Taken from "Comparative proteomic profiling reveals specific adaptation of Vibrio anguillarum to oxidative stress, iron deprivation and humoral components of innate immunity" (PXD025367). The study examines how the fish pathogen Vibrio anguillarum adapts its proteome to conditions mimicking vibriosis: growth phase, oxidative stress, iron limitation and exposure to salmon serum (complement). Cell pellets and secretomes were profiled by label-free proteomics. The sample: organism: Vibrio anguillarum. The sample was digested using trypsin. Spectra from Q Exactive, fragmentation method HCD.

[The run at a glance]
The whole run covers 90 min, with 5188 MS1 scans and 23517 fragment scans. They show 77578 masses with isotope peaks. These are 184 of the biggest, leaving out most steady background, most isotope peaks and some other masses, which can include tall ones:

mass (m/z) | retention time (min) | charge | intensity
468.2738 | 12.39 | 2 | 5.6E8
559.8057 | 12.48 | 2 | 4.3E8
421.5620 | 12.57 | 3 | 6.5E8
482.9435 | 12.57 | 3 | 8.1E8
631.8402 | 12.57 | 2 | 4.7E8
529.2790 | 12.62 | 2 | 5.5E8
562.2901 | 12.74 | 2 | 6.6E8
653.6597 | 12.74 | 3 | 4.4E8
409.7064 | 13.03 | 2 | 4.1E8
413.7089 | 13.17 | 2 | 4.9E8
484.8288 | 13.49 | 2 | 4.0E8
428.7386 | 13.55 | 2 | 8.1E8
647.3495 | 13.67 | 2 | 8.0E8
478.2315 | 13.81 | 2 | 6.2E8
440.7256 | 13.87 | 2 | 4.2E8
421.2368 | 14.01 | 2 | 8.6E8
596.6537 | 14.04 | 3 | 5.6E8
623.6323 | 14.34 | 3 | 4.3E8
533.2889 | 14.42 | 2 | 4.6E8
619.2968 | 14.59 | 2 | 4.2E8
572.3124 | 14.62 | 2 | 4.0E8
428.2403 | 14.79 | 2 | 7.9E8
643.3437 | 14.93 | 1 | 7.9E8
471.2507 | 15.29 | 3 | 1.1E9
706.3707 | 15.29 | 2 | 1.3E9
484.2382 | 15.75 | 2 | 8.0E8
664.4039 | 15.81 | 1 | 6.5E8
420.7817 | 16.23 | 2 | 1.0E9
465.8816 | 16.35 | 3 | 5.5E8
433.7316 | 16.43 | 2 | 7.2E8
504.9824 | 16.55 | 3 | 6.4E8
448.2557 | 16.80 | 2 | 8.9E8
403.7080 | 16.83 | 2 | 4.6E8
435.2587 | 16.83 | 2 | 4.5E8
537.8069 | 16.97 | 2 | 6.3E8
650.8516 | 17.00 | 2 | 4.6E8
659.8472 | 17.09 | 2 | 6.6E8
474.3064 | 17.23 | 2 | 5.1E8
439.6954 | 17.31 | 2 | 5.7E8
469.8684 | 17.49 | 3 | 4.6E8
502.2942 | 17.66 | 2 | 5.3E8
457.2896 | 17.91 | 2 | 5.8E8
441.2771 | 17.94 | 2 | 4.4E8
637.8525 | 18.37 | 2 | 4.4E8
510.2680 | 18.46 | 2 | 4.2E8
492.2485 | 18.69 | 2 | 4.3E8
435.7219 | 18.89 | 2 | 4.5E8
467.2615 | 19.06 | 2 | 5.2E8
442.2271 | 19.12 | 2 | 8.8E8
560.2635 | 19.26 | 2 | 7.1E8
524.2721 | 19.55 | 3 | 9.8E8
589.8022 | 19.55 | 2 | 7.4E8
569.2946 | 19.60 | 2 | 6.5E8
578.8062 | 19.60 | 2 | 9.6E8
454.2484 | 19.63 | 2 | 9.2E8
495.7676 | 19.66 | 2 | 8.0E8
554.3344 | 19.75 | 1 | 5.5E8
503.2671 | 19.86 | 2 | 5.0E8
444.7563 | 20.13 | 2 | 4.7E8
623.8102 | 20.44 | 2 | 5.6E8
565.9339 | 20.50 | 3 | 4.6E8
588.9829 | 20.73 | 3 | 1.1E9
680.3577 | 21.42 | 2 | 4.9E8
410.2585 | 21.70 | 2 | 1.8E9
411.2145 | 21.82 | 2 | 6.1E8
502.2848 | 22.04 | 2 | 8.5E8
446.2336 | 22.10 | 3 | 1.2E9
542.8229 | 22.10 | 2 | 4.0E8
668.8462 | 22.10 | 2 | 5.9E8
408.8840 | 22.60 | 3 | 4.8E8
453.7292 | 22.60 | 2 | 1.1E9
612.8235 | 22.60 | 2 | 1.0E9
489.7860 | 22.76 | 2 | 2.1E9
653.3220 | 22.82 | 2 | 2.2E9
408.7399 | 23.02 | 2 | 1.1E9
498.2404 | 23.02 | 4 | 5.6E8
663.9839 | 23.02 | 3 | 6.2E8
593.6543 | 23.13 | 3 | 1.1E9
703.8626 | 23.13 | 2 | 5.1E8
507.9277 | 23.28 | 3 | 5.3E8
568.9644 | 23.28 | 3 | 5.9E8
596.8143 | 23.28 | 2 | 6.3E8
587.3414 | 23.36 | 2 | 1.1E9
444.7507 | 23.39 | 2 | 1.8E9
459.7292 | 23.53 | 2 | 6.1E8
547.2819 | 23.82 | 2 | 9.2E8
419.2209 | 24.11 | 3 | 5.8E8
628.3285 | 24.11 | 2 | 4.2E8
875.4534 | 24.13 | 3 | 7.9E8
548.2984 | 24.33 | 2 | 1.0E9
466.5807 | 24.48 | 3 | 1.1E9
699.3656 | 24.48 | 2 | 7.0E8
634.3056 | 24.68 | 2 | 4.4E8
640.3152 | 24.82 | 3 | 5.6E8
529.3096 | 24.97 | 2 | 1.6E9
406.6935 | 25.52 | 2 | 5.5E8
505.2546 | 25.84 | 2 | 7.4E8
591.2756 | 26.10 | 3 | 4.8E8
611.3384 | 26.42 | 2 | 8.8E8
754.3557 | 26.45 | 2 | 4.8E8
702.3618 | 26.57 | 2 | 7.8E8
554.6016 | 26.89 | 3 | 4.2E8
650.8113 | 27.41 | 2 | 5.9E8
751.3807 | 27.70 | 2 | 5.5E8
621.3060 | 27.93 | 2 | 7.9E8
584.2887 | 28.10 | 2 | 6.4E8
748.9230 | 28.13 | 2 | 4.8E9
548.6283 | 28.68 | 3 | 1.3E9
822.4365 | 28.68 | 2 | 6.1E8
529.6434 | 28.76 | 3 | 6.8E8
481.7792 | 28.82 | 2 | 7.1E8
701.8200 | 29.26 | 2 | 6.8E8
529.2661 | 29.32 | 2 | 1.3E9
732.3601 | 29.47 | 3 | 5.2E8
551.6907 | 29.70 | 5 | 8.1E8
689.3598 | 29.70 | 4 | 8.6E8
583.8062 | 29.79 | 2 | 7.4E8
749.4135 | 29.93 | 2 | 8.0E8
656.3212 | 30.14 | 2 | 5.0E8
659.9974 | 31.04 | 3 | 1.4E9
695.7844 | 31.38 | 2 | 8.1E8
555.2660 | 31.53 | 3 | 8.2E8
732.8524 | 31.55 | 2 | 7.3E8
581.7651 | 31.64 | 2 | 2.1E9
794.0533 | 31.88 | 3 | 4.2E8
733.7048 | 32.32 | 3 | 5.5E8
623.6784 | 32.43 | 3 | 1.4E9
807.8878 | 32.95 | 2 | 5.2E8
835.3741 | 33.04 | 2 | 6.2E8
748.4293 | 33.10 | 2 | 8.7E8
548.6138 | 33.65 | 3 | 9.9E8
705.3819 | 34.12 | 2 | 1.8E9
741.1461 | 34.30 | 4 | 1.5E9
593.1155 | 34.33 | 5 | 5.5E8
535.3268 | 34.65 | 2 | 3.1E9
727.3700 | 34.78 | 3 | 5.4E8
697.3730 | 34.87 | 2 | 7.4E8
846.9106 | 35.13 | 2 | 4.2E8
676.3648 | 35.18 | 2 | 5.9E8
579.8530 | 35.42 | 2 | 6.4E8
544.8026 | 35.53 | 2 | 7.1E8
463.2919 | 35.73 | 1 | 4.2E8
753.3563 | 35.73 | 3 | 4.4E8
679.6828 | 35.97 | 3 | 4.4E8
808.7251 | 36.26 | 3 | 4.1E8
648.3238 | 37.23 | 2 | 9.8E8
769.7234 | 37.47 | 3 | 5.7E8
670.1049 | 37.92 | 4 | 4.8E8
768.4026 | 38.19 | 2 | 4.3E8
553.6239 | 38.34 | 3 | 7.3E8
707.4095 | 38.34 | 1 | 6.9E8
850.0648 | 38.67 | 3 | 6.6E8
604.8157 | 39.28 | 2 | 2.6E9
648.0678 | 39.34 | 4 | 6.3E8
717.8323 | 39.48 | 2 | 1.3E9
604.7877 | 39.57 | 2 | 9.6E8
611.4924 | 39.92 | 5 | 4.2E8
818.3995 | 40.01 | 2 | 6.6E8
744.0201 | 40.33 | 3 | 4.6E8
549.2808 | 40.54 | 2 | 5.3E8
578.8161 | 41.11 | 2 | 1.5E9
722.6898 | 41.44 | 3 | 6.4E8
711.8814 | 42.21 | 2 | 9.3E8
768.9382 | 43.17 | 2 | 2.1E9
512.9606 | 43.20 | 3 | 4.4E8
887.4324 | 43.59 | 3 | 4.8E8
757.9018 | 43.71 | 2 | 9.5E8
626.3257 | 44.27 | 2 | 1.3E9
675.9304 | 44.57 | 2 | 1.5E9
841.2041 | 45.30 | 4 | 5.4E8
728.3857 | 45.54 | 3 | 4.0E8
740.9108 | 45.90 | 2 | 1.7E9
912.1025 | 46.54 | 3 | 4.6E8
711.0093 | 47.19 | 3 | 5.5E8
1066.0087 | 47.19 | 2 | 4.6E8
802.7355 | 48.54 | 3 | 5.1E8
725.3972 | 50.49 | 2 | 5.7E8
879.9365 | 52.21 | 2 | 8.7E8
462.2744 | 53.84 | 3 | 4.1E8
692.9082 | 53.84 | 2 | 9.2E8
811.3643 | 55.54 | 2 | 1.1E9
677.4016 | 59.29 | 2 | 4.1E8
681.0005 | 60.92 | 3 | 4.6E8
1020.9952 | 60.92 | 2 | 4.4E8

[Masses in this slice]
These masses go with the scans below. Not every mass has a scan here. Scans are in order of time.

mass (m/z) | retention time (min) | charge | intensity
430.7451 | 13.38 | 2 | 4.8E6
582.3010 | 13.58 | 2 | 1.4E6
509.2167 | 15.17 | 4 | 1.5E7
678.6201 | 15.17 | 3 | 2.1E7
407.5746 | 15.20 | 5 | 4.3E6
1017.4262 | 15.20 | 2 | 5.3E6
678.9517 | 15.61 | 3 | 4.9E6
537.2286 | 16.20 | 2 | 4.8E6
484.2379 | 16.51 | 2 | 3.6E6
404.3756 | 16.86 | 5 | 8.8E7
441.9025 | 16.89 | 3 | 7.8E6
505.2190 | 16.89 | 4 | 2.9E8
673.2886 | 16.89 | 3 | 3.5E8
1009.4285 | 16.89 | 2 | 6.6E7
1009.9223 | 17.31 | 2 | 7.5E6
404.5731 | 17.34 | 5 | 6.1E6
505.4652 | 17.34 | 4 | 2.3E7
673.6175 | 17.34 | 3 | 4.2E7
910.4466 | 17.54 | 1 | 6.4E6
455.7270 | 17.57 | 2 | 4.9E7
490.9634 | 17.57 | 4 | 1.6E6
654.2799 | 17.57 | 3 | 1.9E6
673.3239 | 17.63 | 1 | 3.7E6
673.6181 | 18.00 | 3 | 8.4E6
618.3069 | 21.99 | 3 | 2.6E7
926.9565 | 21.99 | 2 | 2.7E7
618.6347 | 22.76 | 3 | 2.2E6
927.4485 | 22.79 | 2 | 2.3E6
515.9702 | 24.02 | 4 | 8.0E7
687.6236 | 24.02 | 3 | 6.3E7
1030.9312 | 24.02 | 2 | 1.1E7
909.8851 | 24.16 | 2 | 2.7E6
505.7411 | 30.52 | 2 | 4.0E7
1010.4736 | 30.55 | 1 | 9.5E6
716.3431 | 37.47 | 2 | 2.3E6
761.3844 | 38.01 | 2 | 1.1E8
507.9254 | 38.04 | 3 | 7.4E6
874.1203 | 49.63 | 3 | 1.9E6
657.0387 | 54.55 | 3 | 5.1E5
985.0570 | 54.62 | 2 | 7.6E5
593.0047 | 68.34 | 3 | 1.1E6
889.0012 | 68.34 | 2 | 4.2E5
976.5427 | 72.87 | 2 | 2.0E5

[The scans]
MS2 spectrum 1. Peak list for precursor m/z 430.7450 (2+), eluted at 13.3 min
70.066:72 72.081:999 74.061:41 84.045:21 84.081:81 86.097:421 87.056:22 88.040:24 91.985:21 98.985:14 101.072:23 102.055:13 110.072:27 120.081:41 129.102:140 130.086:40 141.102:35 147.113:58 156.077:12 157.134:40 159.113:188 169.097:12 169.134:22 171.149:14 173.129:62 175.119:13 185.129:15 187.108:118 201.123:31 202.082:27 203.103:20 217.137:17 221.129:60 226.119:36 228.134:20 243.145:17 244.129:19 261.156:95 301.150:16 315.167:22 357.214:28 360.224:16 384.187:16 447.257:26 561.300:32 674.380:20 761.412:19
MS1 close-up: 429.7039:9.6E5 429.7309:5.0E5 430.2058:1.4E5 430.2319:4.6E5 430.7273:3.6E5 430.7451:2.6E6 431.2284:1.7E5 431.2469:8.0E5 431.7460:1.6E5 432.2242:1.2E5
Fragment ions: {"147.113": "y1 +K", "261.156": "y2 +N", "360.224": "y3 +V", "447.257": "y4 +S", "561.300": "y5 +N", "674.380": "y6 +L", "761.412": "y7 +S", "187.108": "b2 +VS", "129.102": "y1-H2O", "130.086": "y1-NH3", "243.145": "y2-H2O", "244.129": "y2-NH3", "169.097": "b2-H2O", "159.113": "a2", "173.129": "int. SL-CO", "201.123": "int. SL", "202.082": "int. NS", "228.134": "int. LN", "301.150": "int. NSV", "315.167": "int. SLN", "72.081": "immonium V", "84.081": "immonium K-NH3", "86.097": "immonium L/I", "87.056": "immonium N"}
Top candidate: VSLNSVNK
Match probability: 0.99
Also possible: none in contention

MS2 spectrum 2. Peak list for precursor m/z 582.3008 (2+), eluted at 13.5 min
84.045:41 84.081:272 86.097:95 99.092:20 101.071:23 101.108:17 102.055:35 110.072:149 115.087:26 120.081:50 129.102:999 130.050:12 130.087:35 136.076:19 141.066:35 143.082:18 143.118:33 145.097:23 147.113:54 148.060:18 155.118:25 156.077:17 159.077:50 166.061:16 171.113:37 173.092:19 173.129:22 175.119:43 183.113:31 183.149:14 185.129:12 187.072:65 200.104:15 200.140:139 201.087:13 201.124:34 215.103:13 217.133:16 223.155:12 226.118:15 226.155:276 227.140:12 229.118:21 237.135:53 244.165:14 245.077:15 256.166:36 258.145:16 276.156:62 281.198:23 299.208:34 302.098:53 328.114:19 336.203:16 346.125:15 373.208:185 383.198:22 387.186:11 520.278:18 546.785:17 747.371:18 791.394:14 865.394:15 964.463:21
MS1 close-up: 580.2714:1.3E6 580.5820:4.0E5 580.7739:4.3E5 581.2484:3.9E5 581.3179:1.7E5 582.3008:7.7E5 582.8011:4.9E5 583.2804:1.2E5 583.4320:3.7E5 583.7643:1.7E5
Fragment ions: {"148.060": "y1 +Q(+0.98)", "276.156": "y2 +K", "373.208": "y3 +P", "520.278": "y4 +F", "865.394": "y7 +DET", "964.463": "y8 +V", "546.785": "y9(2+) +K", "200.140": "b2 +AK", "299.208": "b3 +V", "791.394": "b7", "130.050": "y1-H2O", "258.145": "y2-H2O", "183.113": "b2-NH3", "281.198": "b3-H2O", "84.045": "immonium E-H2O", "84.081": "immonium K-NH3", "101.108": "immonium K", "102.055": "immonium E", "120.081": "immonium F"}
Top candidate: AKVDETFPKQ(+0.98)
Match probability: 0.99
Also possible: none in contention

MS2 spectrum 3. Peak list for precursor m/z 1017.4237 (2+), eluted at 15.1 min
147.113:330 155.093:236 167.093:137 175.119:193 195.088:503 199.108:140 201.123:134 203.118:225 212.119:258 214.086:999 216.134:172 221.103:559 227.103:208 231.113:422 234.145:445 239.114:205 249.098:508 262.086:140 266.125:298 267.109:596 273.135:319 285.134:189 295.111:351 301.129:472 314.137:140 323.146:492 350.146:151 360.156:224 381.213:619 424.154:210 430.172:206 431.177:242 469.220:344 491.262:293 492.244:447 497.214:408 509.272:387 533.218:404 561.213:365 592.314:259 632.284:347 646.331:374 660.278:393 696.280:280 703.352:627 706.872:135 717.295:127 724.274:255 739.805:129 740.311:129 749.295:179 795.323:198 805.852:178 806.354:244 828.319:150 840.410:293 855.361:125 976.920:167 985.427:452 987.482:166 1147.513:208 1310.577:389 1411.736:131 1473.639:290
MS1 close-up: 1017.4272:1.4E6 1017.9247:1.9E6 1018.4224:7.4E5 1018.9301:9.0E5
Fragment ions: {"147.113": "y1 +K", "234.145": "y2 +S", "381.213": "y3 +F", "509.272": "y4 +Q", "646.331": "y5 +H", "703.352": "y6 +G", "840.410": "y7 +H", "987.482": "y8 +F", "1147.513": "y9 +C(+57.02)", "1310.577": "y10 +Y", "1473.639": "y11 +Y", "805.852": "y12(2+) +H", "295.111": "b2 +FM(+15.99)", "424.154": "b3 +E", "561.213": "b4 +H", "724.274": "b5 +Y", "216.134": "y2-H2O", "491.262": "y4-H2O", "492.244": "y4-NH3", "231.113": "b2-CH4SO", "360.156": "b3-CH4SO", "497.214": "b4-CH4SO", "660.278": "b5-CH4SO", "533.218": "a4", "696.280": "a5", "985.427": "p-CH4SO(2+)", "323.146": "int. GHQ", "430.172": "int. EHY", "806.354": "y12(2+) isotope"}
Top candidate: FM(+15.99)EHYYC(+57.02)FHGHQFSK
Match probability: 0.99
Also possible: none in contention

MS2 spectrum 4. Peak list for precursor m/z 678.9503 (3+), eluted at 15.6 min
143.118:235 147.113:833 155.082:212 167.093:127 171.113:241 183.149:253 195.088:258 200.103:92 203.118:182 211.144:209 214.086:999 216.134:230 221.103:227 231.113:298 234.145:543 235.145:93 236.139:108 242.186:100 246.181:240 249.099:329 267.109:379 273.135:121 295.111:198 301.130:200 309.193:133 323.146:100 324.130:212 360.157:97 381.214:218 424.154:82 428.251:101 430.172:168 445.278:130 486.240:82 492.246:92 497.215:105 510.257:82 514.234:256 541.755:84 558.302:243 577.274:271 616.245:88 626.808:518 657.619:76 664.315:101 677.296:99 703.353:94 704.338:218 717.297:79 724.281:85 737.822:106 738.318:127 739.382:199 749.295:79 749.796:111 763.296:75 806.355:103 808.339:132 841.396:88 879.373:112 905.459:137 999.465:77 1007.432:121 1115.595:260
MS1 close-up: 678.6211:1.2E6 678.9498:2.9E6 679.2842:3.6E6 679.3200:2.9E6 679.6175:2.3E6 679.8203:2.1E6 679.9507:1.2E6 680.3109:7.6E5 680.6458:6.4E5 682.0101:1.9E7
Against scan 3, this peptide measures about 1.00 Da heavier. Shared peaks include that scan's b2, b3, b5, y1, y2 and y3. Shifted by that mass: scan 3's y4 to 510.257, y6 to 704.338, y7 to 841.396.
Fragment ions: {"147.113": "y1 +K", "234.145": "y2 +S", "381.214": "y3 +F", "510.257": "y4 +Q(+0.98)", "704.338": "y6 +GH", "841.396": "y7 +H", "737.822": "y11(2+)", "295.111": "b2 +FM(+15.99)", "424.154": "b3 +E", "724.281": "b5 +HY", "763.296": "b11(2+)", "216.134": "y2-H2O", "492.246": "y4-H2O", "231.113": "b2-CH4SO", "360.157": "b3-CH4SO", "497.215": "b4-CH4SO", "657.619": "p-CH4SO(3+)", "324.130": "int. GHQ(+0.98)", "430.172": "int. EHY", "738.318": "y11(2+) isotope"}
Top candidate: FM(+15.99)EHYYC(+57.02)FHGHQ(+0.98)FSK
Match probability: 0.99
Also possible: none in contention

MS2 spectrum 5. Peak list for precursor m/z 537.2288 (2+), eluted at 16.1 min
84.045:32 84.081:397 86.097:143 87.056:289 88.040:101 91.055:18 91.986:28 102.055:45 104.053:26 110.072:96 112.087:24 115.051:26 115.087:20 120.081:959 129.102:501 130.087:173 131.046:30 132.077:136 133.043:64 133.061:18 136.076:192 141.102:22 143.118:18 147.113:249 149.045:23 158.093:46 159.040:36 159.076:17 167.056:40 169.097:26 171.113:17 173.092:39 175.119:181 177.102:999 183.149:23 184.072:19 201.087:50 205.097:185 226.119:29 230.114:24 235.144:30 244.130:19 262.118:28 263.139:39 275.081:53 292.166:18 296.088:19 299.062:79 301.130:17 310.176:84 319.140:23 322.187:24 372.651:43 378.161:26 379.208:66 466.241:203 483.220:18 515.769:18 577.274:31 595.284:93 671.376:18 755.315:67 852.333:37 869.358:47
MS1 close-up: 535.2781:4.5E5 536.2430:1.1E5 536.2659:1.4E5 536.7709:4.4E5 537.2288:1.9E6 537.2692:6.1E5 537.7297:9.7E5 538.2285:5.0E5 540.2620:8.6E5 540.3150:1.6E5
Fragment ions: {"175.119": "y1 +R", "322.187": "y2 +F", "379.208": "y3 +G", "466.241": "y4 +S", "595.284": "y5 +E", "755.315": "y6 +C(+57.02)", "378.161": "y6(2+)", "869.358": "y7 +N", "205.097": "b2 +GF", "319.140": "b3 +N", "158.093": "y1-NH3", "577.274": "y5-H2O", "852.333": "y7-NH3", "301.130": "b3-H2O", "177.102": "a2", "262.118": "int. FN", "275.081": "int. NC(+57.02)", "84.045": "immonium E-H2O", "87.056": "immonium N", "102.055": "immonium E", "112.087": "immonium R-NH3", "120.081": "immonium F", "133.043": "immonium C(cam)"}
Top candidate: GFNC(+57.02)ESGFR
Match probability: 0.99
Also possible: none in contention

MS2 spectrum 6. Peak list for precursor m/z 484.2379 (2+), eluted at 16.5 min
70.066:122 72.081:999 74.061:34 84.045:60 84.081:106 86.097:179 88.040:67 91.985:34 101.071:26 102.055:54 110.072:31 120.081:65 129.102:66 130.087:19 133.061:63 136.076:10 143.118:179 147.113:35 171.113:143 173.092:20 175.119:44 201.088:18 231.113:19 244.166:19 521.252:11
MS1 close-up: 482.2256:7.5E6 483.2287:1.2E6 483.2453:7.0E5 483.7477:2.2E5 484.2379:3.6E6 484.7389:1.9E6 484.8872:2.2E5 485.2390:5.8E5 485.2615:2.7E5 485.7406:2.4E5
Fragment ions: {"175.119": "y1 +R", "521.252": "y4 +SC(+57.02)V", "171.113": "b2 +VA", "143.118": "a2", "173.092": "int. AE-CO", "201.088": "int. AE", "72.081": "immonium V", "84.045": "immonium E-H2O", "102.055": "immonium E", "120.081": "immonium F"}
Top candidate: VAEFSC(+57.02)VR
Match probability: 0.85
Also possible: none in contention

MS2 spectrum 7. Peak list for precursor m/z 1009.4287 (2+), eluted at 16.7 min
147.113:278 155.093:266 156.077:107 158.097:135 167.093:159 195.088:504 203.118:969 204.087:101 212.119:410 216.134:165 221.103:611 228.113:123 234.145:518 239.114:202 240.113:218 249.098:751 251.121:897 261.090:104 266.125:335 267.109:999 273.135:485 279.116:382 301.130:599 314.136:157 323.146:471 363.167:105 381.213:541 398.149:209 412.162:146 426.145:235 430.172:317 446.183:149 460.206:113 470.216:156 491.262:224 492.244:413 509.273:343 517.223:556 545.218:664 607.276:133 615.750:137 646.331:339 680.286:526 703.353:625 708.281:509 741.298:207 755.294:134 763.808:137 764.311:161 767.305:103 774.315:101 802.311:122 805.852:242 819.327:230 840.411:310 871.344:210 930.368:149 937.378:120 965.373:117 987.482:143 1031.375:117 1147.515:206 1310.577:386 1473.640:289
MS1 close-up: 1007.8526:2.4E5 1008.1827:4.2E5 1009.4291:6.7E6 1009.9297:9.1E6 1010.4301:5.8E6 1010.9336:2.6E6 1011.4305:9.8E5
Against scan 3, the neutral mass is about 15.99 Da lighter. Recurring here: scan 3's y5, y6, y7, y8, y9, y10, y11 and y12(2+). Shifted by that mass: scan 3's b2 to 279.116, b4 to 545.218, b5 to 708.281.
Fragment ions: {"147.113": "y1 +K", "234.145": "y2 +S", "381.213": "y3 +F", "509.273": "y4 +Q", "646.331": "y5 +H", "703.353": "y6 +G", "840.411": "y7 +H", "987.482": "y8 +F", "1147.515": "y9 +C(+57.02)", "1310.577": "y10 +Y", "1473.640": "y11 +Y", "805.852": "y12(2+) +H", "279.116": "b2 +FM", "545.218": "b4 +EH", "708.281": "b5 +Y", "871.344": "b6 +Y", "1031.375": "b7 +C(+57.02)", "755.294": "b11(2+)", "819.327": "b12(2+) +Q", "216.134": "y2-H2O", "491.262": "y4-H2O", "492.244": "y4-NH3", "251.121": "a2", "517.223": "a4", "680.286": "a5", "167.093": "int. HG-CO", "195.088": "int. HG", "239.114": "int. EH-CO", "249.098": "int. EH-H2O", "261.090": "int. ME", "266.125": "int. HQ", "267.109": "int. EH", "273.135": "int. HY-CO", "301.130": "int. HY", "323.146": "int. GHQ", "363.167": "int. QFS", "398.149": "int. MEH", "412.162": "int. EHY-H2O", "430.172": "int. EHY", "460.206": "int. HGHQ", "470.216": "int. GHQF"}
Top candidate: FMEHYYC(+57.02)FHGHQFSK
Match probability: 0.99
Also possible: none in contention

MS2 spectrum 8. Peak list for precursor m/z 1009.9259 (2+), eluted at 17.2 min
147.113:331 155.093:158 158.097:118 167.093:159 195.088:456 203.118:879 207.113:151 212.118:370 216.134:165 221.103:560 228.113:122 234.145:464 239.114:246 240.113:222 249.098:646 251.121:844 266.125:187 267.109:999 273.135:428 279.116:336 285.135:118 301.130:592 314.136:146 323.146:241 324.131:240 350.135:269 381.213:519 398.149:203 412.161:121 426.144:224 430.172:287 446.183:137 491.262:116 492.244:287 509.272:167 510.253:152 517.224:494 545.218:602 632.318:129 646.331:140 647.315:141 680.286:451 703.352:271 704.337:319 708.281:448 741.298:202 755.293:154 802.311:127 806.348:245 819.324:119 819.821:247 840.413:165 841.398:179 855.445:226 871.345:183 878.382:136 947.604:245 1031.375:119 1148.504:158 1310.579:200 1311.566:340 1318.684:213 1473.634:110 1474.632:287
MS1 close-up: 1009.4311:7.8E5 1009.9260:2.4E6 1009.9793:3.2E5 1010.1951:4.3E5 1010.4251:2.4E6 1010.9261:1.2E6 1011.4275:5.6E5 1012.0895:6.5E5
Fragment ions: {"147.113": "y1 +K", "234.145": "y2 +S", "381.213": "y3 +F", "509.272": "y4 +Q", "646.331": "y5 +H", "703.352": "y6 +G", "840.413": "y7 +H", "1310.579": "y10 +YC(+57.02)F", "1473.634": "y11 +Y", "279.116": "b2 +FM", "545.218": "b4 +EH", "708.281": "b5 +Y", "871.345": "b6 +Y", "1031.375": "b7 +C(+57.02)", "755.293": "b11(2+)", "819.324": "b12(2+) +Q", "216.134": "y2-H2O", "491.262": "y4-H2O", "492.244": "y4-NH3", "251.121": "a2", "517.224": "a4", "680.286": "a5", "323.146": "int. GHQ", "398.149": "int. MEH", "412.161": "int. EHY-H2O", "430.172": "int. EHY", "819.821": "b12(2+) isotope", "1474.632": "y11 isotope"}
Top candidate: FMEHYYC(+57.02)FHGHQFSK picked at isotope +1
Match probability: 0.55
Also possible: FMEHYYC(+57.02)FHGHQ(+0.98)FSK 0.30

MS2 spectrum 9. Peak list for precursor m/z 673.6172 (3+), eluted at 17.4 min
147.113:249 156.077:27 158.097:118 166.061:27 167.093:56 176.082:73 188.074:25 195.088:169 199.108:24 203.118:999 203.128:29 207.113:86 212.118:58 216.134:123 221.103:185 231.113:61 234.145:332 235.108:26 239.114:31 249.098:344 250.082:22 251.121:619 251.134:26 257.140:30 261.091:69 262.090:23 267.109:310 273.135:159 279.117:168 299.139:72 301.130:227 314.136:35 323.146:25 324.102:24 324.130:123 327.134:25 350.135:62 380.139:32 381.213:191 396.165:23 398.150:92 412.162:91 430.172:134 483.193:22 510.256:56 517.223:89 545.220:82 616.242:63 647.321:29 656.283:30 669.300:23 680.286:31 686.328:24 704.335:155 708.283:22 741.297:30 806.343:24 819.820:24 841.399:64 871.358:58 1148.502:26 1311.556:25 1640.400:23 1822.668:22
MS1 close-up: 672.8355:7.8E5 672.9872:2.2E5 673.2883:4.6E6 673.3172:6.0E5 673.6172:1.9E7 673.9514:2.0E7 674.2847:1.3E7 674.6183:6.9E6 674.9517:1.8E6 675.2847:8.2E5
Relative to scan 7, the neutral mass is about 0.99 Da heavier. Shared peaks include that scan's b2, b4, b5, y1, y2 and y3. Moved by the same mass, divided by the ion's charge: that scan's b12(2+) to 819.820, y4 to 510.256, y5 to 647.321, y6 to 704.335, y7 to 841.399.
Fragment ions: {"147.113": "y1 +K", "234.145": "y2 +S", "381.213": "y3 +F", "510.256": "y4 +Q(+0.98)", "647.321": "y5 +H", "704.335": "y6 +G", "841.399": "y7 +H", "1148.502": "y9 +C(+57.02)F", "1311.556": "y10 +Y", "656.283": "y10(2+)", "806.343": "y12(2+) +HY", "279.117": "b2 +FM", "545.220": "b4 +EH", "708.283": "b5 +Y", "819.820": "b12(2+)", "216.134": "y2-H2O", "686.328": "y6-H2O", "251.121": "a2", "517.223": "a4", "680.286": "a5", "324.130": "int. GHQ(+0.98)", "380.139": "int. MEH-H2O", "398.150": "int. MEH", "412.162": "int. EHY-H2O", "430.172": "int. EHY"}
Top candidate: FMEHYYC(+57.02)FHGHQ(+0.98)FSK
Match probability: 0.99
Also possible: none in contention

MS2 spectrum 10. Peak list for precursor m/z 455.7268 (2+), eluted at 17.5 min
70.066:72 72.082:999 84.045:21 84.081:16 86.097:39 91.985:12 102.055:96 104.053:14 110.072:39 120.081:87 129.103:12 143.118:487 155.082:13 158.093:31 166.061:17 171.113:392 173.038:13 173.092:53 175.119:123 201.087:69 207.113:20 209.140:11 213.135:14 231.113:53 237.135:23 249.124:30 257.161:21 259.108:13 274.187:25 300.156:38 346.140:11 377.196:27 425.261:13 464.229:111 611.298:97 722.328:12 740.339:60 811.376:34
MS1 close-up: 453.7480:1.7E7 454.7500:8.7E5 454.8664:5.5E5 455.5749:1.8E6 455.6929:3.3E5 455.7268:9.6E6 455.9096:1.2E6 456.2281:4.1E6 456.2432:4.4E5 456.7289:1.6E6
Relative to scan 6, the neutral mass is about 57.02 Da lighter. Shared peaks include that scan's b2 and y1. Shifted by that mass: that scan's y4 to 464.229.
Fragment ions: {"175.119": "y1 +R", "274.187": "y2 +V", "377.196": "y3 +C", "464.229": "y4 +S", "611.298": "y5 +F", "740.339": "y6 +E", "811.376": "y7 +A", "171.113": "b2 +VA", "300.156": "b3 +E", "158.093": "y1-NH3", "257.161": "y2-NH3", "722.328": "y6-H2O", "143.118": "a2", "173.092": "int. AE-CO", "201.087": "int. AE", "72.082": "immonium V", "84.045": "immonium E-H2O", "102.055": "immonium E", "120.081": "immonium F"}
Top candidate: VAEFSCVR
Match probability: 0.99
Also possible: none in contention

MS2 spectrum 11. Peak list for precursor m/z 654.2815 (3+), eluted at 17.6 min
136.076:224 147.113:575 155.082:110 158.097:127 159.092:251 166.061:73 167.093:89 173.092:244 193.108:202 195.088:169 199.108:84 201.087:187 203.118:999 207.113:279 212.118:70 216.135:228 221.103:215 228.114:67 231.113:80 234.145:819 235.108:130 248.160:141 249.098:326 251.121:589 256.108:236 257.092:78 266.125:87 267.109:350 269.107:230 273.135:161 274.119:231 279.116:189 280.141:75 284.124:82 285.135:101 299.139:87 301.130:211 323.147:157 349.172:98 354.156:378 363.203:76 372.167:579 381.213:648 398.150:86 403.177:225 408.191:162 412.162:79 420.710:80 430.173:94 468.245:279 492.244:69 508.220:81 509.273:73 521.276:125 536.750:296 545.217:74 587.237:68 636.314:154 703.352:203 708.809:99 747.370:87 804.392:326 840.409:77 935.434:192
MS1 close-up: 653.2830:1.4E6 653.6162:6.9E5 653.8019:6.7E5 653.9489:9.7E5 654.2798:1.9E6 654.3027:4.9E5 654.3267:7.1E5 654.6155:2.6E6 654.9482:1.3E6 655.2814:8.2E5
Relative to scan 7, this peptide measures about 57.02 Da lighter. The peaks in common include scan 7's b2, b4, y1, y2, y3, y4, y6 and y7.
Fragment ions: {"147.113": "y1 +K", "234.145": "y2 +S", "381.213": "y3 +F", "509.273": "y4 +Q", "703.352": "y6 +GH", "840.409": "y7 +H", "420.710": "y7(2+)", "708.809": "y11(2+)", "279.116": "b2 +FM", "545.217": "b4 +EH", "216.135": "y2-H2O", "363.203": "y3-H2O", "492.244": "y4-NH3", "251.121": "a2", "323.147": "int. GHQ", "398.150": "int. MEH", "412.162": "int. EHY-H2O", "430.173": "int. EHY", "136.076": "immonium Y"}
Top candidate: FMEHYYCFHGHQFSK
Match probability: 0.99
Also possible: none in contention

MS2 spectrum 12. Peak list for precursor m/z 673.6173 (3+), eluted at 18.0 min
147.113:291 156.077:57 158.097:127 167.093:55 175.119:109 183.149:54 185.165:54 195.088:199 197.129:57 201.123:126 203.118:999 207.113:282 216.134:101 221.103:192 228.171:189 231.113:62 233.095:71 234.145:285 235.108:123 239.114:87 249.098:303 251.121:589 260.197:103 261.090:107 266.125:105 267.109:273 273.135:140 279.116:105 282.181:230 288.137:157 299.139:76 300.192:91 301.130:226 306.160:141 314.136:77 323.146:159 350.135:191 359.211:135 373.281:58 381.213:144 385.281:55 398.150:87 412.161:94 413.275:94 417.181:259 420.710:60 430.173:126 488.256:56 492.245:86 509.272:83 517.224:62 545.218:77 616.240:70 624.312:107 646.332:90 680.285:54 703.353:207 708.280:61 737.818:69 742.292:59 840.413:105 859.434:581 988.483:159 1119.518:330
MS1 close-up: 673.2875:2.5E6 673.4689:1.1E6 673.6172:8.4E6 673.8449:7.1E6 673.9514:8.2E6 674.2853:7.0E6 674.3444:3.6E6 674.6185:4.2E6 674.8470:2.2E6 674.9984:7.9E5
Fragment ions: {"147.113": "y1 +K", "234.145": "y2 +S", "381.213": "y3 +F", "509.272": "y4 +Q", "646.332": "y5 +H", "703.353": "y6 +G", "840.413": "y7 +H", "420.710": "y7(2+)", "279.116": "b2 +FM", "545.218": "b4 +EH", "708.280": "b5 +Y", "216.134": "y2-H2O", "492.245": "y4-NH3", "251.121": "a2", "517.224": "a4", "680.285": "a5", "323.146": "int. GHQ", "398.150": "int. MEH", "412.161": "int. EHY-H2O", "430.173": "int. EHY"}
Top candidate: FMEHYYC(+57.02)FHGHQFSK picked at isotope +1
Match probability: 0.35
Also possible: none in contention

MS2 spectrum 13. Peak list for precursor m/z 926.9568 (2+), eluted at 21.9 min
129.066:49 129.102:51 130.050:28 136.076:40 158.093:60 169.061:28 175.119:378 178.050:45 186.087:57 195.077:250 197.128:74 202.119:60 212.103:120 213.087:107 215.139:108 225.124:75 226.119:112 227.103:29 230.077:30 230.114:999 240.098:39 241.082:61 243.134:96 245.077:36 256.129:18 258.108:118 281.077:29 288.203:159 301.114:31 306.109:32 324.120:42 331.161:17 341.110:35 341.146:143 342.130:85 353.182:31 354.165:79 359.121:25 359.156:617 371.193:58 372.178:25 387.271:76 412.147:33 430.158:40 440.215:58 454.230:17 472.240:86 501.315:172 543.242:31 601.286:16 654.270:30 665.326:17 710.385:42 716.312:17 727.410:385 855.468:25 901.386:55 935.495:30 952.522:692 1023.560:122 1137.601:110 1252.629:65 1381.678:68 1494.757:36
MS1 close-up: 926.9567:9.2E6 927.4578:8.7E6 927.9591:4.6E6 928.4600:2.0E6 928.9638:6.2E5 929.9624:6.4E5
Fragment ions: {"175.119": "y1 +R", "288.203": "y2 +L", "387.271": "y3 +V", "501.315": "y4 +N", "727.410": "y6 +PE", "855.468": "y7 +Q", "952.522": "y8 +P", "1023.560": "y9 +A", "1137.601": "y10 +N", "1252.629": "y11 +D", "1381.678": "y12 +E", "1494.757": "y13 +L", "230.114": "b2 +TQ", "359.156": "b3 +E", "472.240": "b4 +L", "601.286": "b5 +E", "716.312": "b6 +D", "901.386": "b8 +NA", "158.093": "y1-NH3", "710.385": "y6-NH3", "935.495": "y8-NH3", "212.103": "b2-H2O", "213.087": "b2-NH3", "341.146": "b3-H2O", "342.130": "b3-NH3", "454.230": "b4-H2O", "202.119": "a2", "331.161": "a3", "186.087": "int. NA", "215.139": "int. EL-CO", "225.124": "int. EL-H2O", "226.119": "int. PQ", "227.103": "int. PE", "230.077": "int. DN", "240.098": "int. QE-H2O", "243.134": "int. EL", "245.077": "int. ED", "258.108": "int. QE", "301.114": "int. DNA", "341.110": "int. EDN-H2O", "353.182": "int. QEL-H2O", "354.165": "int. ELE-H2O", "359.121": "int. EDN", "371.193": "int. QEL", "372.178": "int. ELE", "430.158": "int. EDNA", "440.215": "int. PENV", "665.326": "int. PQPENV"}
Top candidate: TQELEDNAPQPENVLR
Match probability: 0.99
Also possible: none in contention

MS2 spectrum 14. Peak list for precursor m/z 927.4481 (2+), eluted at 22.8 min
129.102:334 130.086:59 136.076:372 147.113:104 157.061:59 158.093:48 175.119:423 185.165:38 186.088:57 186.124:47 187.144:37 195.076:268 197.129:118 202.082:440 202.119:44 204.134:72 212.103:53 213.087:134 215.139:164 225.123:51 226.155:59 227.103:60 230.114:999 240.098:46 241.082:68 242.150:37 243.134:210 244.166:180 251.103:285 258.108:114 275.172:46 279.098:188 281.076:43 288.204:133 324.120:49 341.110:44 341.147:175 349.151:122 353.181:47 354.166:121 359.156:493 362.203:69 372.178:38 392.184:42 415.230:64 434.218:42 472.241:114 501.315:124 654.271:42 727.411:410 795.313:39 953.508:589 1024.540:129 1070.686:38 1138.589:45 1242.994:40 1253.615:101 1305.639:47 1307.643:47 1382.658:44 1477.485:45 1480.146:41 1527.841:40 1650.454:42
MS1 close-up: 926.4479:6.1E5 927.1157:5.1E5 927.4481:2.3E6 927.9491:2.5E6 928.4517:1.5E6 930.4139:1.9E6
Against scan 13, this peptide measures about 0.98 Da heavier. Recurring here: that scan's b2, b3, b4, y1, y2, y4 and y6. Moved by the same mass: scan 13's y8 to 953.508, y9 to 1024.540, y10 to 1138.589, y11 to 1253.615, y12 to 1382.658.
Fragment ions: {"175.119": "y1 +R", "288.204": "y2 +L", "501.315": "y4 +NV", "727.411": "y6 +PE", "953.508": "y8 +PQ(+0.98)", "1024.540": "y9 +A", "1138.589": "y10 +N", "1253.615": "y11 +D", "1382.658": "y12 +E", "230.114": "b2 +TQ", "359.156": "b3 +E", "472.241": "b4 +L", "158.093": "y1-NH3", "212.103": "b2-H2O", "213.087": "b2-NH3", "341.147": "b3-H2O", "202.119": "a2", "186.088": "int. NA", "215.139": "int. EL-CO", "225.123": "int. EL-H2O", "227.103": "int. PQ(+0.98)", "240.098": "int. QE-H2O", "243.134": "int. EL", "258.108": "int. QE", "354.166": "int. ELE-H2O", "372.178": "int. ELE"}
Top candidate: TQELEDNAPQ(+0.98)PENVLR
Match probability: 0.98
Also possible: none in contention

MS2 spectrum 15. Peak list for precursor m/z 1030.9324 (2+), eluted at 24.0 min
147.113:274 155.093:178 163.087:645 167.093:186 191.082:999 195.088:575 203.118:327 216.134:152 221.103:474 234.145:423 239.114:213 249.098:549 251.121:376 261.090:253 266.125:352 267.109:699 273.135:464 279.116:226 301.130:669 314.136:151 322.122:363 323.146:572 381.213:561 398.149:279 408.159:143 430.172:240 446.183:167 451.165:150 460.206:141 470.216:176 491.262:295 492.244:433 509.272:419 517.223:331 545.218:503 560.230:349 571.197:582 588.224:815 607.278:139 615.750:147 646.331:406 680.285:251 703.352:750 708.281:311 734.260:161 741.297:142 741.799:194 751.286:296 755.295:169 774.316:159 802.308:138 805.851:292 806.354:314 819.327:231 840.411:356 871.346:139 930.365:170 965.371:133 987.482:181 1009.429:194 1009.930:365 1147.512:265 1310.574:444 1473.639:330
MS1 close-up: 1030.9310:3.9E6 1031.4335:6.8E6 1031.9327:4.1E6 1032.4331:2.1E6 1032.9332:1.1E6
Against scan 7, this peptide measures about 43.01 Da heavier. Shared peaks include scan 7's y5, y6, y7, y8, y9, y10, y11 and y12(2+). Shifted by that mass: that scan's b2 to 322.122, b4 to 588.224, b5 to 751.286.
Fragment ions: {"147.113": "y1 +K", "234.145": "y2 +S", "381.213": "y3 +F", "509.272": "y4 +Q", "646.331": "y5 +H", "703.352": "y6 +G", "840.411": "y7 +H", "987.482": "y8 +F", "1147.512": "y9 +C(+57.02)", "1310.574": "y10 +Y", "1473.639": "y11 +Y", "805.851": "y12(2+) +H", "191.082": "b1 +(+43.01)-F", "322.122": "b2 +M", "451.165": "b3 +E", "588.224": "b4 +H", "751.286": "b5 +Y", "216.134": "y2-H2O", "491.262": "y4-H2O", "492.244": "y4-NH3", "163.087": "a1", "560.230": "a4", "167.093": "int. HG-CO", "195.088": "int. HG", "239.114": "int. EH-CO", "249.098": "int. EH-H2O", "261.090": "int. ME", "266.125": "int. HQ", "267.109": "int. EH", "273.135": "int. HY-CO", "301.130": "int. HY", "323.146": "int. GHQ", "398.149": "int. MEH", "430.172": "int. EHY", "460.206": "int. HGHQ", "470.216": "int. GHQF", "806.354": "y12(2+) isotope"}
Top candidate: (+43.01)-FMEHYYC(+57.02)FHGHQFSK
Match probability: 0.90
Also possible: none in contention

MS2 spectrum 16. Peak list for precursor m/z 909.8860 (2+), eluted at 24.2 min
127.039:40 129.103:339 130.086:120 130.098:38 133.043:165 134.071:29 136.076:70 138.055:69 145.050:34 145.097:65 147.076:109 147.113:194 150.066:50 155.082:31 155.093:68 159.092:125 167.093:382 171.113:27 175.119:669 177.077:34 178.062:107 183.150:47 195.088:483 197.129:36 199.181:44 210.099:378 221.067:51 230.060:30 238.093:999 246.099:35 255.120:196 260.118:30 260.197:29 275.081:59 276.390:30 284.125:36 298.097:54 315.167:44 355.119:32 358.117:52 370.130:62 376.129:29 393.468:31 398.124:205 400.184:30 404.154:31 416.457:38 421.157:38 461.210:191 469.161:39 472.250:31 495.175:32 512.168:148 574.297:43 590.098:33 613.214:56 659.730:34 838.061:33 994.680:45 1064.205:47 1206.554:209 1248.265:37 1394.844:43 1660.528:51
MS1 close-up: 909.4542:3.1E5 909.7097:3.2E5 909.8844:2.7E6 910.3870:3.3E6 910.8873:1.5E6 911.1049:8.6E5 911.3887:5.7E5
Fragment ions: {"175.119": "y1 +R", "461.210": "y4 +GND", "574.297": "y5 +L", "1206.554": "y10", "238.093": "b2 +(+43.01)-GH", "398.124": "b3 +C(+57.02)", "512.168": "b4 +N", "613.214": "b5 +T", "210.099": "a2", "370.130": "a3", "155.082": "int. PG", "171.113": "int. LG", "275.081": "int. C(+57.02)N", "284.125": "int. PGE", "298.097": "int. HC(+57.02)", "358.117": "int. C(+57.02)NT-H2O", "376.129": "int. C(+57.02)NT", "400.184": "int. LGND", "133.043": "immonium C(cam)", "136.076": "immonium Y", "159.092": "immonium W"}
Top candidate: (+43.01)-GHC(+57.02)NTPGEYWLGNDR
Match probability: 0.80
Also possible: none in contention

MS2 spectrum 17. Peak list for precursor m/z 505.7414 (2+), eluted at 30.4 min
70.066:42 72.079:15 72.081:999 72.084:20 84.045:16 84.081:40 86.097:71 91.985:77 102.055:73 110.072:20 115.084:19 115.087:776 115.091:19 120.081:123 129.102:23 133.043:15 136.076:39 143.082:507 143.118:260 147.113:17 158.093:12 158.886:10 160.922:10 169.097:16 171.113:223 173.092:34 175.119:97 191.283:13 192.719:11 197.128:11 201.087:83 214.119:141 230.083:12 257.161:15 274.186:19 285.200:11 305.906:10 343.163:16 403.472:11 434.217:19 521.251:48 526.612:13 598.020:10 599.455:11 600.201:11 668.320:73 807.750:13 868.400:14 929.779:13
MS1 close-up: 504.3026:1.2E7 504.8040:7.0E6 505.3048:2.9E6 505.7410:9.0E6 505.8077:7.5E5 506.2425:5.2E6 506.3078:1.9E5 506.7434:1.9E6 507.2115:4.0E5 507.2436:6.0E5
Relative to scan 6, the neutral mass is about 43.01 Da heavier. Recurring here: that scan's y1 and y4. Shifted by that mass: scan 6's b2 to 214.119.
Fragment ions: {"175.119": "y1 +R", "274.186": "y2 +V", "434.217": "y3 +C(+57.02)", "521.251": "y4 +S", "668.320": "y5 +F", "868.400": "y7 +AE", "143.082": "b1 +(+43.01)-V", "214.119": "b2 +A", "343.163": "b3 +E", "158.093": "y1-NH3", "257.161": "y2-NH3", "115.087": "a1", "173.092": "int. AE-CO", "201.087": "int. AE", "72.081": "immonium V", "84.045": "immonium E-H2O", "102.055": "immonium E", "120.081": "immonium F", "133.043": "immonium C(cam)"}
Top candidate: (+43.01)-VAEFSC(+57.02)VR
Match probability: 0.90
Also possible: none in contention

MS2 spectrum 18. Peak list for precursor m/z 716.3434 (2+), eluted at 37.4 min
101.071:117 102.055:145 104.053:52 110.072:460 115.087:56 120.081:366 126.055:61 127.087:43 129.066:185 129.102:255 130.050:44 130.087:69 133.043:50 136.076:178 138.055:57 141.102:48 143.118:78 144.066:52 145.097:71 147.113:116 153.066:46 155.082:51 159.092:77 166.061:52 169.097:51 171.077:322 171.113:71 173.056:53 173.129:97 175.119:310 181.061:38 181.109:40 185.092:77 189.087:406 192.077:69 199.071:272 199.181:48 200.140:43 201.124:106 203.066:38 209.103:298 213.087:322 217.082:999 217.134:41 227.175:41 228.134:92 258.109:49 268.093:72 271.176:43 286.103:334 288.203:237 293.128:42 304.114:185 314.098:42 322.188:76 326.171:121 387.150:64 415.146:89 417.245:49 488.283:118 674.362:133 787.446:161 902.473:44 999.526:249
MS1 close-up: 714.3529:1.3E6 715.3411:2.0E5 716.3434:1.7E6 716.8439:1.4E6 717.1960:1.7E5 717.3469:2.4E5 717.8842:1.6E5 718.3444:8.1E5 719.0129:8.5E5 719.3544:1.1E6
Fragment ions: {"175.119": "y1 +R", "288.203": "y2 +L", "417.245": "y3 +E", "488.283": "y4 +A", "674.362": "y5 +W", "787.446": "y6 +L", "902.473": "y7 +D", "999.526": "y8 +P", "217.082": "b2 +TD", "304.114": "b3 +S", "271.176": "y2-NH3", "199.071": "b2-H2O", "286.103": "b3-H2O", "415.146": "b4-H2O", "189.087": "a2", "185.092": "int. PD-CO", "203.066": "int. DS", "213.087": "int. PD", "326.171": "int. PDL", "102.055": "immonium E", "159.092": "immonium W"}
Top candidate: TDSEPDLWAELR
Match probability: 0.99
Also possible: none in contention

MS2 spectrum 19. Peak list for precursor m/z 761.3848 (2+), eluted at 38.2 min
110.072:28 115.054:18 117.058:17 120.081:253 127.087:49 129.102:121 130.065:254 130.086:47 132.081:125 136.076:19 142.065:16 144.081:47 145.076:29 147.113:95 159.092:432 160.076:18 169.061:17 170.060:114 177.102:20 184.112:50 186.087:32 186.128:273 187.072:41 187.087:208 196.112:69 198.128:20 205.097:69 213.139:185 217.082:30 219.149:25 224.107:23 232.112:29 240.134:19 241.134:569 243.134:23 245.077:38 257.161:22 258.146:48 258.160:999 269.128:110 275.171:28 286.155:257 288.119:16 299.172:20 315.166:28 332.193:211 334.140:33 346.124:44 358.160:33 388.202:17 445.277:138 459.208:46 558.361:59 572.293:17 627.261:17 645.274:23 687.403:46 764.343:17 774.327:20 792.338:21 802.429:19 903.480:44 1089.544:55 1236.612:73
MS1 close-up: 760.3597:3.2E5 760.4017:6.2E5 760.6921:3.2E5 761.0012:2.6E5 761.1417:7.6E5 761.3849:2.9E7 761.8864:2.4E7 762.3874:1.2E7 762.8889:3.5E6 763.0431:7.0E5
Fragment ions: {"147.113": "y1 +K", "275.171": "y2 +Q", "332.193": "y3 +G", "445.277": "y4 +I", "558.361": "y5 +L", "687.403": "y6 +E", "802.429": "y7 +D", "903.480": "y8 +T", "1089.544": "y10 +GE", "1236.612": "y11 +F", "286.155": "b2 +WV", "129.102": "y1-H2O", "130.086": "y1-NH3", "257.161": "y2-H2O", "258.146": "y2-NH3", "315.166": "y3-NH3", "258.160": "a2", "169.061": "int. GE-H2O", "177.102": "int. FG-CO", "186.087": "int. GQ", "187.072": "int. GE", "205.097": "int. FG", "217.082": "int. TD", "243.134": "int. EL", "245.077": "int. DE", "288.119": "int. GET", "299.172": "int. IGQ", "334.140": "int. FGE", "346.124": "int. ETD", "358.160": "int. DEL", "459.208": "int. TDEL", "120.081": "immonium F", "159.092": "immonium W"}
Top candidate: WVFGETDELIGQK
Match probability: 0.99
Also possible: none in contention

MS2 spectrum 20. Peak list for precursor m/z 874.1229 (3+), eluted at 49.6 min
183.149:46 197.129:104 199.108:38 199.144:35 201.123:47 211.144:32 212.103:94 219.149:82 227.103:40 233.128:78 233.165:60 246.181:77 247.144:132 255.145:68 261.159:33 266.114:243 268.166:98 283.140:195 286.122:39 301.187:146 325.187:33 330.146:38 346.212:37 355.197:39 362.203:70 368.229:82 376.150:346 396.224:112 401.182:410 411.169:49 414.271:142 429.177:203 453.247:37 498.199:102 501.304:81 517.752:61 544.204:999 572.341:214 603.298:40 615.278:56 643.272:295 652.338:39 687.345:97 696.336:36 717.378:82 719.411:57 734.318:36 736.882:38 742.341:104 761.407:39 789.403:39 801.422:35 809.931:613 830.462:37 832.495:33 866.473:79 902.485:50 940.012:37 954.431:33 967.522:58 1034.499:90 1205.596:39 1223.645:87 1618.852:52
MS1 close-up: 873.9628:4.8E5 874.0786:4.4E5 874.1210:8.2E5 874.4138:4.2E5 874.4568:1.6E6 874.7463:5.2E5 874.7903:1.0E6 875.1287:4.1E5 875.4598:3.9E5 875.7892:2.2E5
Fragment ions: {"246.181": "y2 +VK", "414.271": "y4 +PA", "501.304": "y5 +S", "717.378": "y7 +SE", "830.462": "y8 +L", "967.522": "y9 +H", "1223.645": "y12 +GAQ", "761.407": "y16(2+)", "1618.852": "y17 +P", "809.931": "y17(2+)", "866.473": "y18(2+) +L", "940.012": "y19(2+) +F", "266.114": "b3 +(-17.03)-QGP", "429.177": "b4 +Y", "544.204": "b5 +D", "643.272": "b6 +V", "742.341": "b7 +V", "801.422": "y17-NH3(2+)", "411.169": "b4-H2O", "401.182": "a4", "615.278": "a6", "183.149": "int. LP-CO", "199.144": "int. VV", "201.123": "int. LS", "211.144": "int. LP", "212.103": "int. PGG", "219.149": "int. VF-CO", "233.165": "int. FL-CO", "247.144": "int. VF", "261.159": "int. FL", "268.166": "int. LPG", "283.140": "int. PGGA", "325.187": "int. LPGG", "346.212": "int. VVF", "355.197": "int. SPAV", "376.150": "int. PYD", "396.224": "int. PGGAL", "453.247": "int. PGGALG"}
Top candidate: (-17.03)-QGPYDVVFLPGGALGAQHLSESPAVK
Match probability: 0.99
Also possible: none in contention

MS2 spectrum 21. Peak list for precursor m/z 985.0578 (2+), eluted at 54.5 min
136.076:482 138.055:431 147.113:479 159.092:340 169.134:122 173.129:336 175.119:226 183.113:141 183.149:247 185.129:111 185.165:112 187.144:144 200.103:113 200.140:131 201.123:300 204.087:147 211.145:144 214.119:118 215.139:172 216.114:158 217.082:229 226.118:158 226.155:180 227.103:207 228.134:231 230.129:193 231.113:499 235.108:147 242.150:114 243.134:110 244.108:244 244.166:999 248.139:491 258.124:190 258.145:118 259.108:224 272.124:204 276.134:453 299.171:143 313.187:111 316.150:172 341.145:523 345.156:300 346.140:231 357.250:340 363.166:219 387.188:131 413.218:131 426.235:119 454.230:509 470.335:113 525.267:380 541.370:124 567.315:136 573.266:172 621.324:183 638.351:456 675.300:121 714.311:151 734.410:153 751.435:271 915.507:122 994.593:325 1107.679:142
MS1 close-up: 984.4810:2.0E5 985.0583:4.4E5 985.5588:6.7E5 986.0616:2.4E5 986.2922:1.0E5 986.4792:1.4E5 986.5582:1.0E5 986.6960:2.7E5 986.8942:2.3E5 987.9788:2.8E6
Fragment ions: {"147.113": "y1 +K", "244.166": "y2 +P", "357.250": "y3 +L", "470.335": "y4 +I", "541.370": "y5 +A", "994.593": "y9", "1107.679": "y10 +L", "276.134": "b2 +QF", "363.166": "b3 +S", "226.155": "y2-H2O", "258.124": "b2-H2O", "259.108": "b2-NH3", "345.156": "b3-H2O", "346.140": "b3-NH3", "573.266": "b5-H2O", "675.300": "b6-NH3", "248.139": "a2", "299.171": "int. NIA", "316.150": "int. SLD", "341.145": "int. PEN", "387.188": "int. LDTG", "454.230": "int. LPEN", "525.267": "int. PENIA", "638.351": "int. PENIAI"}
Top candidate: QFSLDTGILPENIAILPK
Match probability: 0.99
Also possible: none in contention

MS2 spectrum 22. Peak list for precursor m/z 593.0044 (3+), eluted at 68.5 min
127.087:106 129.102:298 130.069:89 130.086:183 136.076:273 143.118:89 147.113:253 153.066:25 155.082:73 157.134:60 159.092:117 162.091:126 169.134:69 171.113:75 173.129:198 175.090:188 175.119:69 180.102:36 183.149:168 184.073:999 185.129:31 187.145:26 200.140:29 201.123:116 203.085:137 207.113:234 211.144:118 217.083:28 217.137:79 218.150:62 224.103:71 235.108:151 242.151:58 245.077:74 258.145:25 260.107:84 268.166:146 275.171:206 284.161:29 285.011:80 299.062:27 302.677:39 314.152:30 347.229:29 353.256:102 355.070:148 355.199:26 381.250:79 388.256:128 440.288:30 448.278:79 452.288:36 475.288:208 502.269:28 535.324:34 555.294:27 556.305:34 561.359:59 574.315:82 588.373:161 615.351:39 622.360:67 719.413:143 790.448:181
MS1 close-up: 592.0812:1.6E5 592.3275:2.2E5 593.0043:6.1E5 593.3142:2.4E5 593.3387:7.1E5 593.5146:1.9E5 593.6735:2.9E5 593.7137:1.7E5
Fragment ions: {"147.113": "y1 +K", "218.150": "y2 +A", "275.171": "y3 +G", "388.256": "y4 +L", "475.288": "y5 +S", "588.373": "y6 +L", "719.413": "y7 +M", "790.448": "y8 +A", "235.108": "b2 +FS", "502.269": "b5 +PLG", "615.351": "b6 +I", "129.102": "y1-H2O", "130.086": "y1-NH3", "200.140": "y2-H2O", "201.123": "y2-NH3", "258.145": "y3-NH3", "314.152": "b3-H2O", "207.113": "a2", "242.151": "int. GIA", "268.166": "int. PLG", "355.199": "int. SPLG", "381.250": "int. PLGI", "452.288": "int. PLGIA"}
Top candidate: FSPLGIATSLAMLSLGAK
Match probability: 0.99
Also possible: none in contention

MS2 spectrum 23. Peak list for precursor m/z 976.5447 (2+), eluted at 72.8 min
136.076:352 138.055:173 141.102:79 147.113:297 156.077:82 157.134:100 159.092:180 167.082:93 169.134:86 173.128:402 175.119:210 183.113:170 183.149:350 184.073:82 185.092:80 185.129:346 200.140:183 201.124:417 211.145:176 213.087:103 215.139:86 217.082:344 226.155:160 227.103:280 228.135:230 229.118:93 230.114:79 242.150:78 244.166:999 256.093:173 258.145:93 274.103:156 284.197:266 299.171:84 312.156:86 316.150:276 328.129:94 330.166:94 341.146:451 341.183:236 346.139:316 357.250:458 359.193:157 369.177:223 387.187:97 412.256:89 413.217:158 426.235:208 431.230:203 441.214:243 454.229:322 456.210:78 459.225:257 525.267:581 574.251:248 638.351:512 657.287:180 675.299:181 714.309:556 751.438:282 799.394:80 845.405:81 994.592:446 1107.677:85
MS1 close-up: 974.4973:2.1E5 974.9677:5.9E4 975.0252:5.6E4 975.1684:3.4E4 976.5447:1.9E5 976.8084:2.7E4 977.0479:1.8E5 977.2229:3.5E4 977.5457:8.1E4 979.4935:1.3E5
Against scan 21, the neutral mass is about 17.03 Da lighter. Recurring here: that scan's y1, y2, y3, y9 and y10. Moved by the same mass: scan 21's b3 to 346.139.
Fragment ions: {"147.113": "y1 +K", "244.166": "y2 +P", "357.250": "y3 +L", "994.592": "y9", "1107.677": "y10 +L", "346.139": "b3 +(-17.03)-QFS", "459.225": "b4 +L", "574.251": "b5 +D", "675.299": "b6 +T", "845.405": "b8 +GI", "226.155": "y2-H2O", "328.129": "b3-H2O", "441.214": "b4-H2O", "657.287": "b6-H2O", "714.309": "b7-H2O", "431.230": "a4", "256.093": "int. DTG-H2O", "274.103": "int. DTG", "284.197": "int. GIL", "299.171": "int. NIA", "312.156": "int. LDT-H2O", "316.150": "int. SLD", "330.166": "int. LDT", "341.146": "int. PEN", "387.187": "int. LDTG", "412.256": "int. NIAI", "454.229": "int. LPEN", "525.267": "int. PENIA", "638.351": "int. PENIAI"}
Top candidate: (-17.03)-QFSLDTGILPENIAILPK
Match probability: 0.99
Also possible: none in contention

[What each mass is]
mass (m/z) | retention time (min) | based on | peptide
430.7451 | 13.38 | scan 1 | VSLNSVNK
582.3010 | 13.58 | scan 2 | AKVDETFPKQ(+0.98)
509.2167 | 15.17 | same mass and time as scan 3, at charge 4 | FM(+15.99)EHYYC(+57.02)FHGHQFSK
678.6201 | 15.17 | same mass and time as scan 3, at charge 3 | FM(+15.99)EHYYC(+57.02)FHGHQFSK
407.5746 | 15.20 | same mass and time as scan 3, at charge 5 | FM(+15.99)EHYYC(+57.02)FHGHQFSK
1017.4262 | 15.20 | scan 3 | FM(+15.99)EHYYC(+57.02)FHGHQFSK
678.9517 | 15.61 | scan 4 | FM(+15.99)EHYYC(+57.02)FHGHQ(+0.98)FSK
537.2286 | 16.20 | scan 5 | GFNC(+57.02)ESGFR
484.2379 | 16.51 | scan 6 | VAEFSC(+57.02)VR
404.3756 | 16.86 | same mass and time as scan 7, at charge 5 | FMEHYYC(+57.02)FHGHQFSK
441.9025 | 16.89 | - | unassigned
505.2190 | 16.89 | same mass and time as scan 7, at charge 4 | FMEHYYC(+57.02)FHGHQFSK
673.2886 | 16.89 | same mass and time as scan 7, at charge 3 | FMEHYYC(+57.02)FHGHQFSK
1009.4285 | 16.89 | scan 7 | FMEHYYC(+57.02)FHGHQFSK
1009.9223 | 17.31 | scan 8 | FMEHYYC(+57.02)FHGHQFSK picked at isotope +1 (uncertain)
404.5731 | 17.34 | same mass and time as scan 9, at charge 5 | FMEHYYC(+57.02)FHGHQ(+0.98)FSK
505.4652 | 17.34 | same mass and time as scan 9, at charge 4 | FMEHYYC(+57.02)FHGHQ(+0.98)FSK
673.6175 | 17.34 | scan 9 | FMEHYYC(+57.02)FHGHQ(+0.98)FSK
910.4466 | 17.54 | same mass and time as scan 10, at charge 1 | VAEFSCVR
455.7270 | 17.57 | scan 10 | VAEFSCVR
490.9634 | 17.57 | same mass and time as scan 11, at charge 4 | FMEHYYCFHGHQFSK
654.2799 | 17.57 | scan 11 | FMEHYYCFHGHQFSK
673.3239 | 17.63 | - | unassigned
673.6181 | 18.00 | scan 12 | FMEHYYC(+57.02)FHGHQFSK picked at isotope +1 (only a guess)
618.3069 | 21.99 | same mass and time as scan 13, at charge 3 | TQELEDNAPQPENVLR
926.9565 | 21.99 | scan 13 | TQELEDNAPQPENVLR
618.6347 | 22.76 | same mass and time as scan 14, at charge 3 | TQELEDNAPQ(+0.98)PENVLR
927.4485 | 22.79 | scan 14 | TQELEDNAPQ(+0.98)PENVLR
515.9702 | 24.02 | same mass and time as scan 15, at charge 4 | (+43.01)-FMEHYYC(+57.02)FHGHQFSK
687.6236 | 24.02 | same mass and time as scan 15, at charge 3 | (+43.01)-FMEHYYC(+57.02)FHGHQFSK
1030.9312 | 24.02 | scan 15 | (+43.01)-FMEHYYC(+57.02)FHGHQFSK
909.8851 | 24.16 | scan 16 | (+43.01)-GHC(+57.02)NTPGEYWLGNDR (uncertain)
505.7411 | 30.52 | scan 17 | (+43.01)-VAEFSC(+57.02)VR
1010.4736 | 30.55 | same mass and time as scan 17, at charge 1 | (+43.01)-VAEFSC(+57.02)VR
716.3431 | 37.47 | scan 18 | TDSEPDLWAELR
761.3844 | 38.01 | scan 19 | WVFGETDELIGQK
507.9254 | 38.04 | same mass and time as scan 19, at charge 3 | WVFGETDELIGQK
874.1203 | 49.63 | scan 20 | (-17.03)-QGPYDVVFLPGGALGAQHLSESPAVK
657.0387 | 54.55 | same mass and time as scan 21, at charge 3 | QFSLDTGILPENIAILPK
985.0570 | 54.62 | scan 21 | QFSLDTGILPENIAILPK
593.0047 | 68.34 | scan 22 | FSPLGIATSLAMLSLGAK
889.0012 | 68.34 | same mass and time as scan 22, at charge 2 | FSPLGIATSLAMLSLGAK
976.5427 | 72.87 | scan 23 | (-17.03)-QFSLDTGILPENIAILPK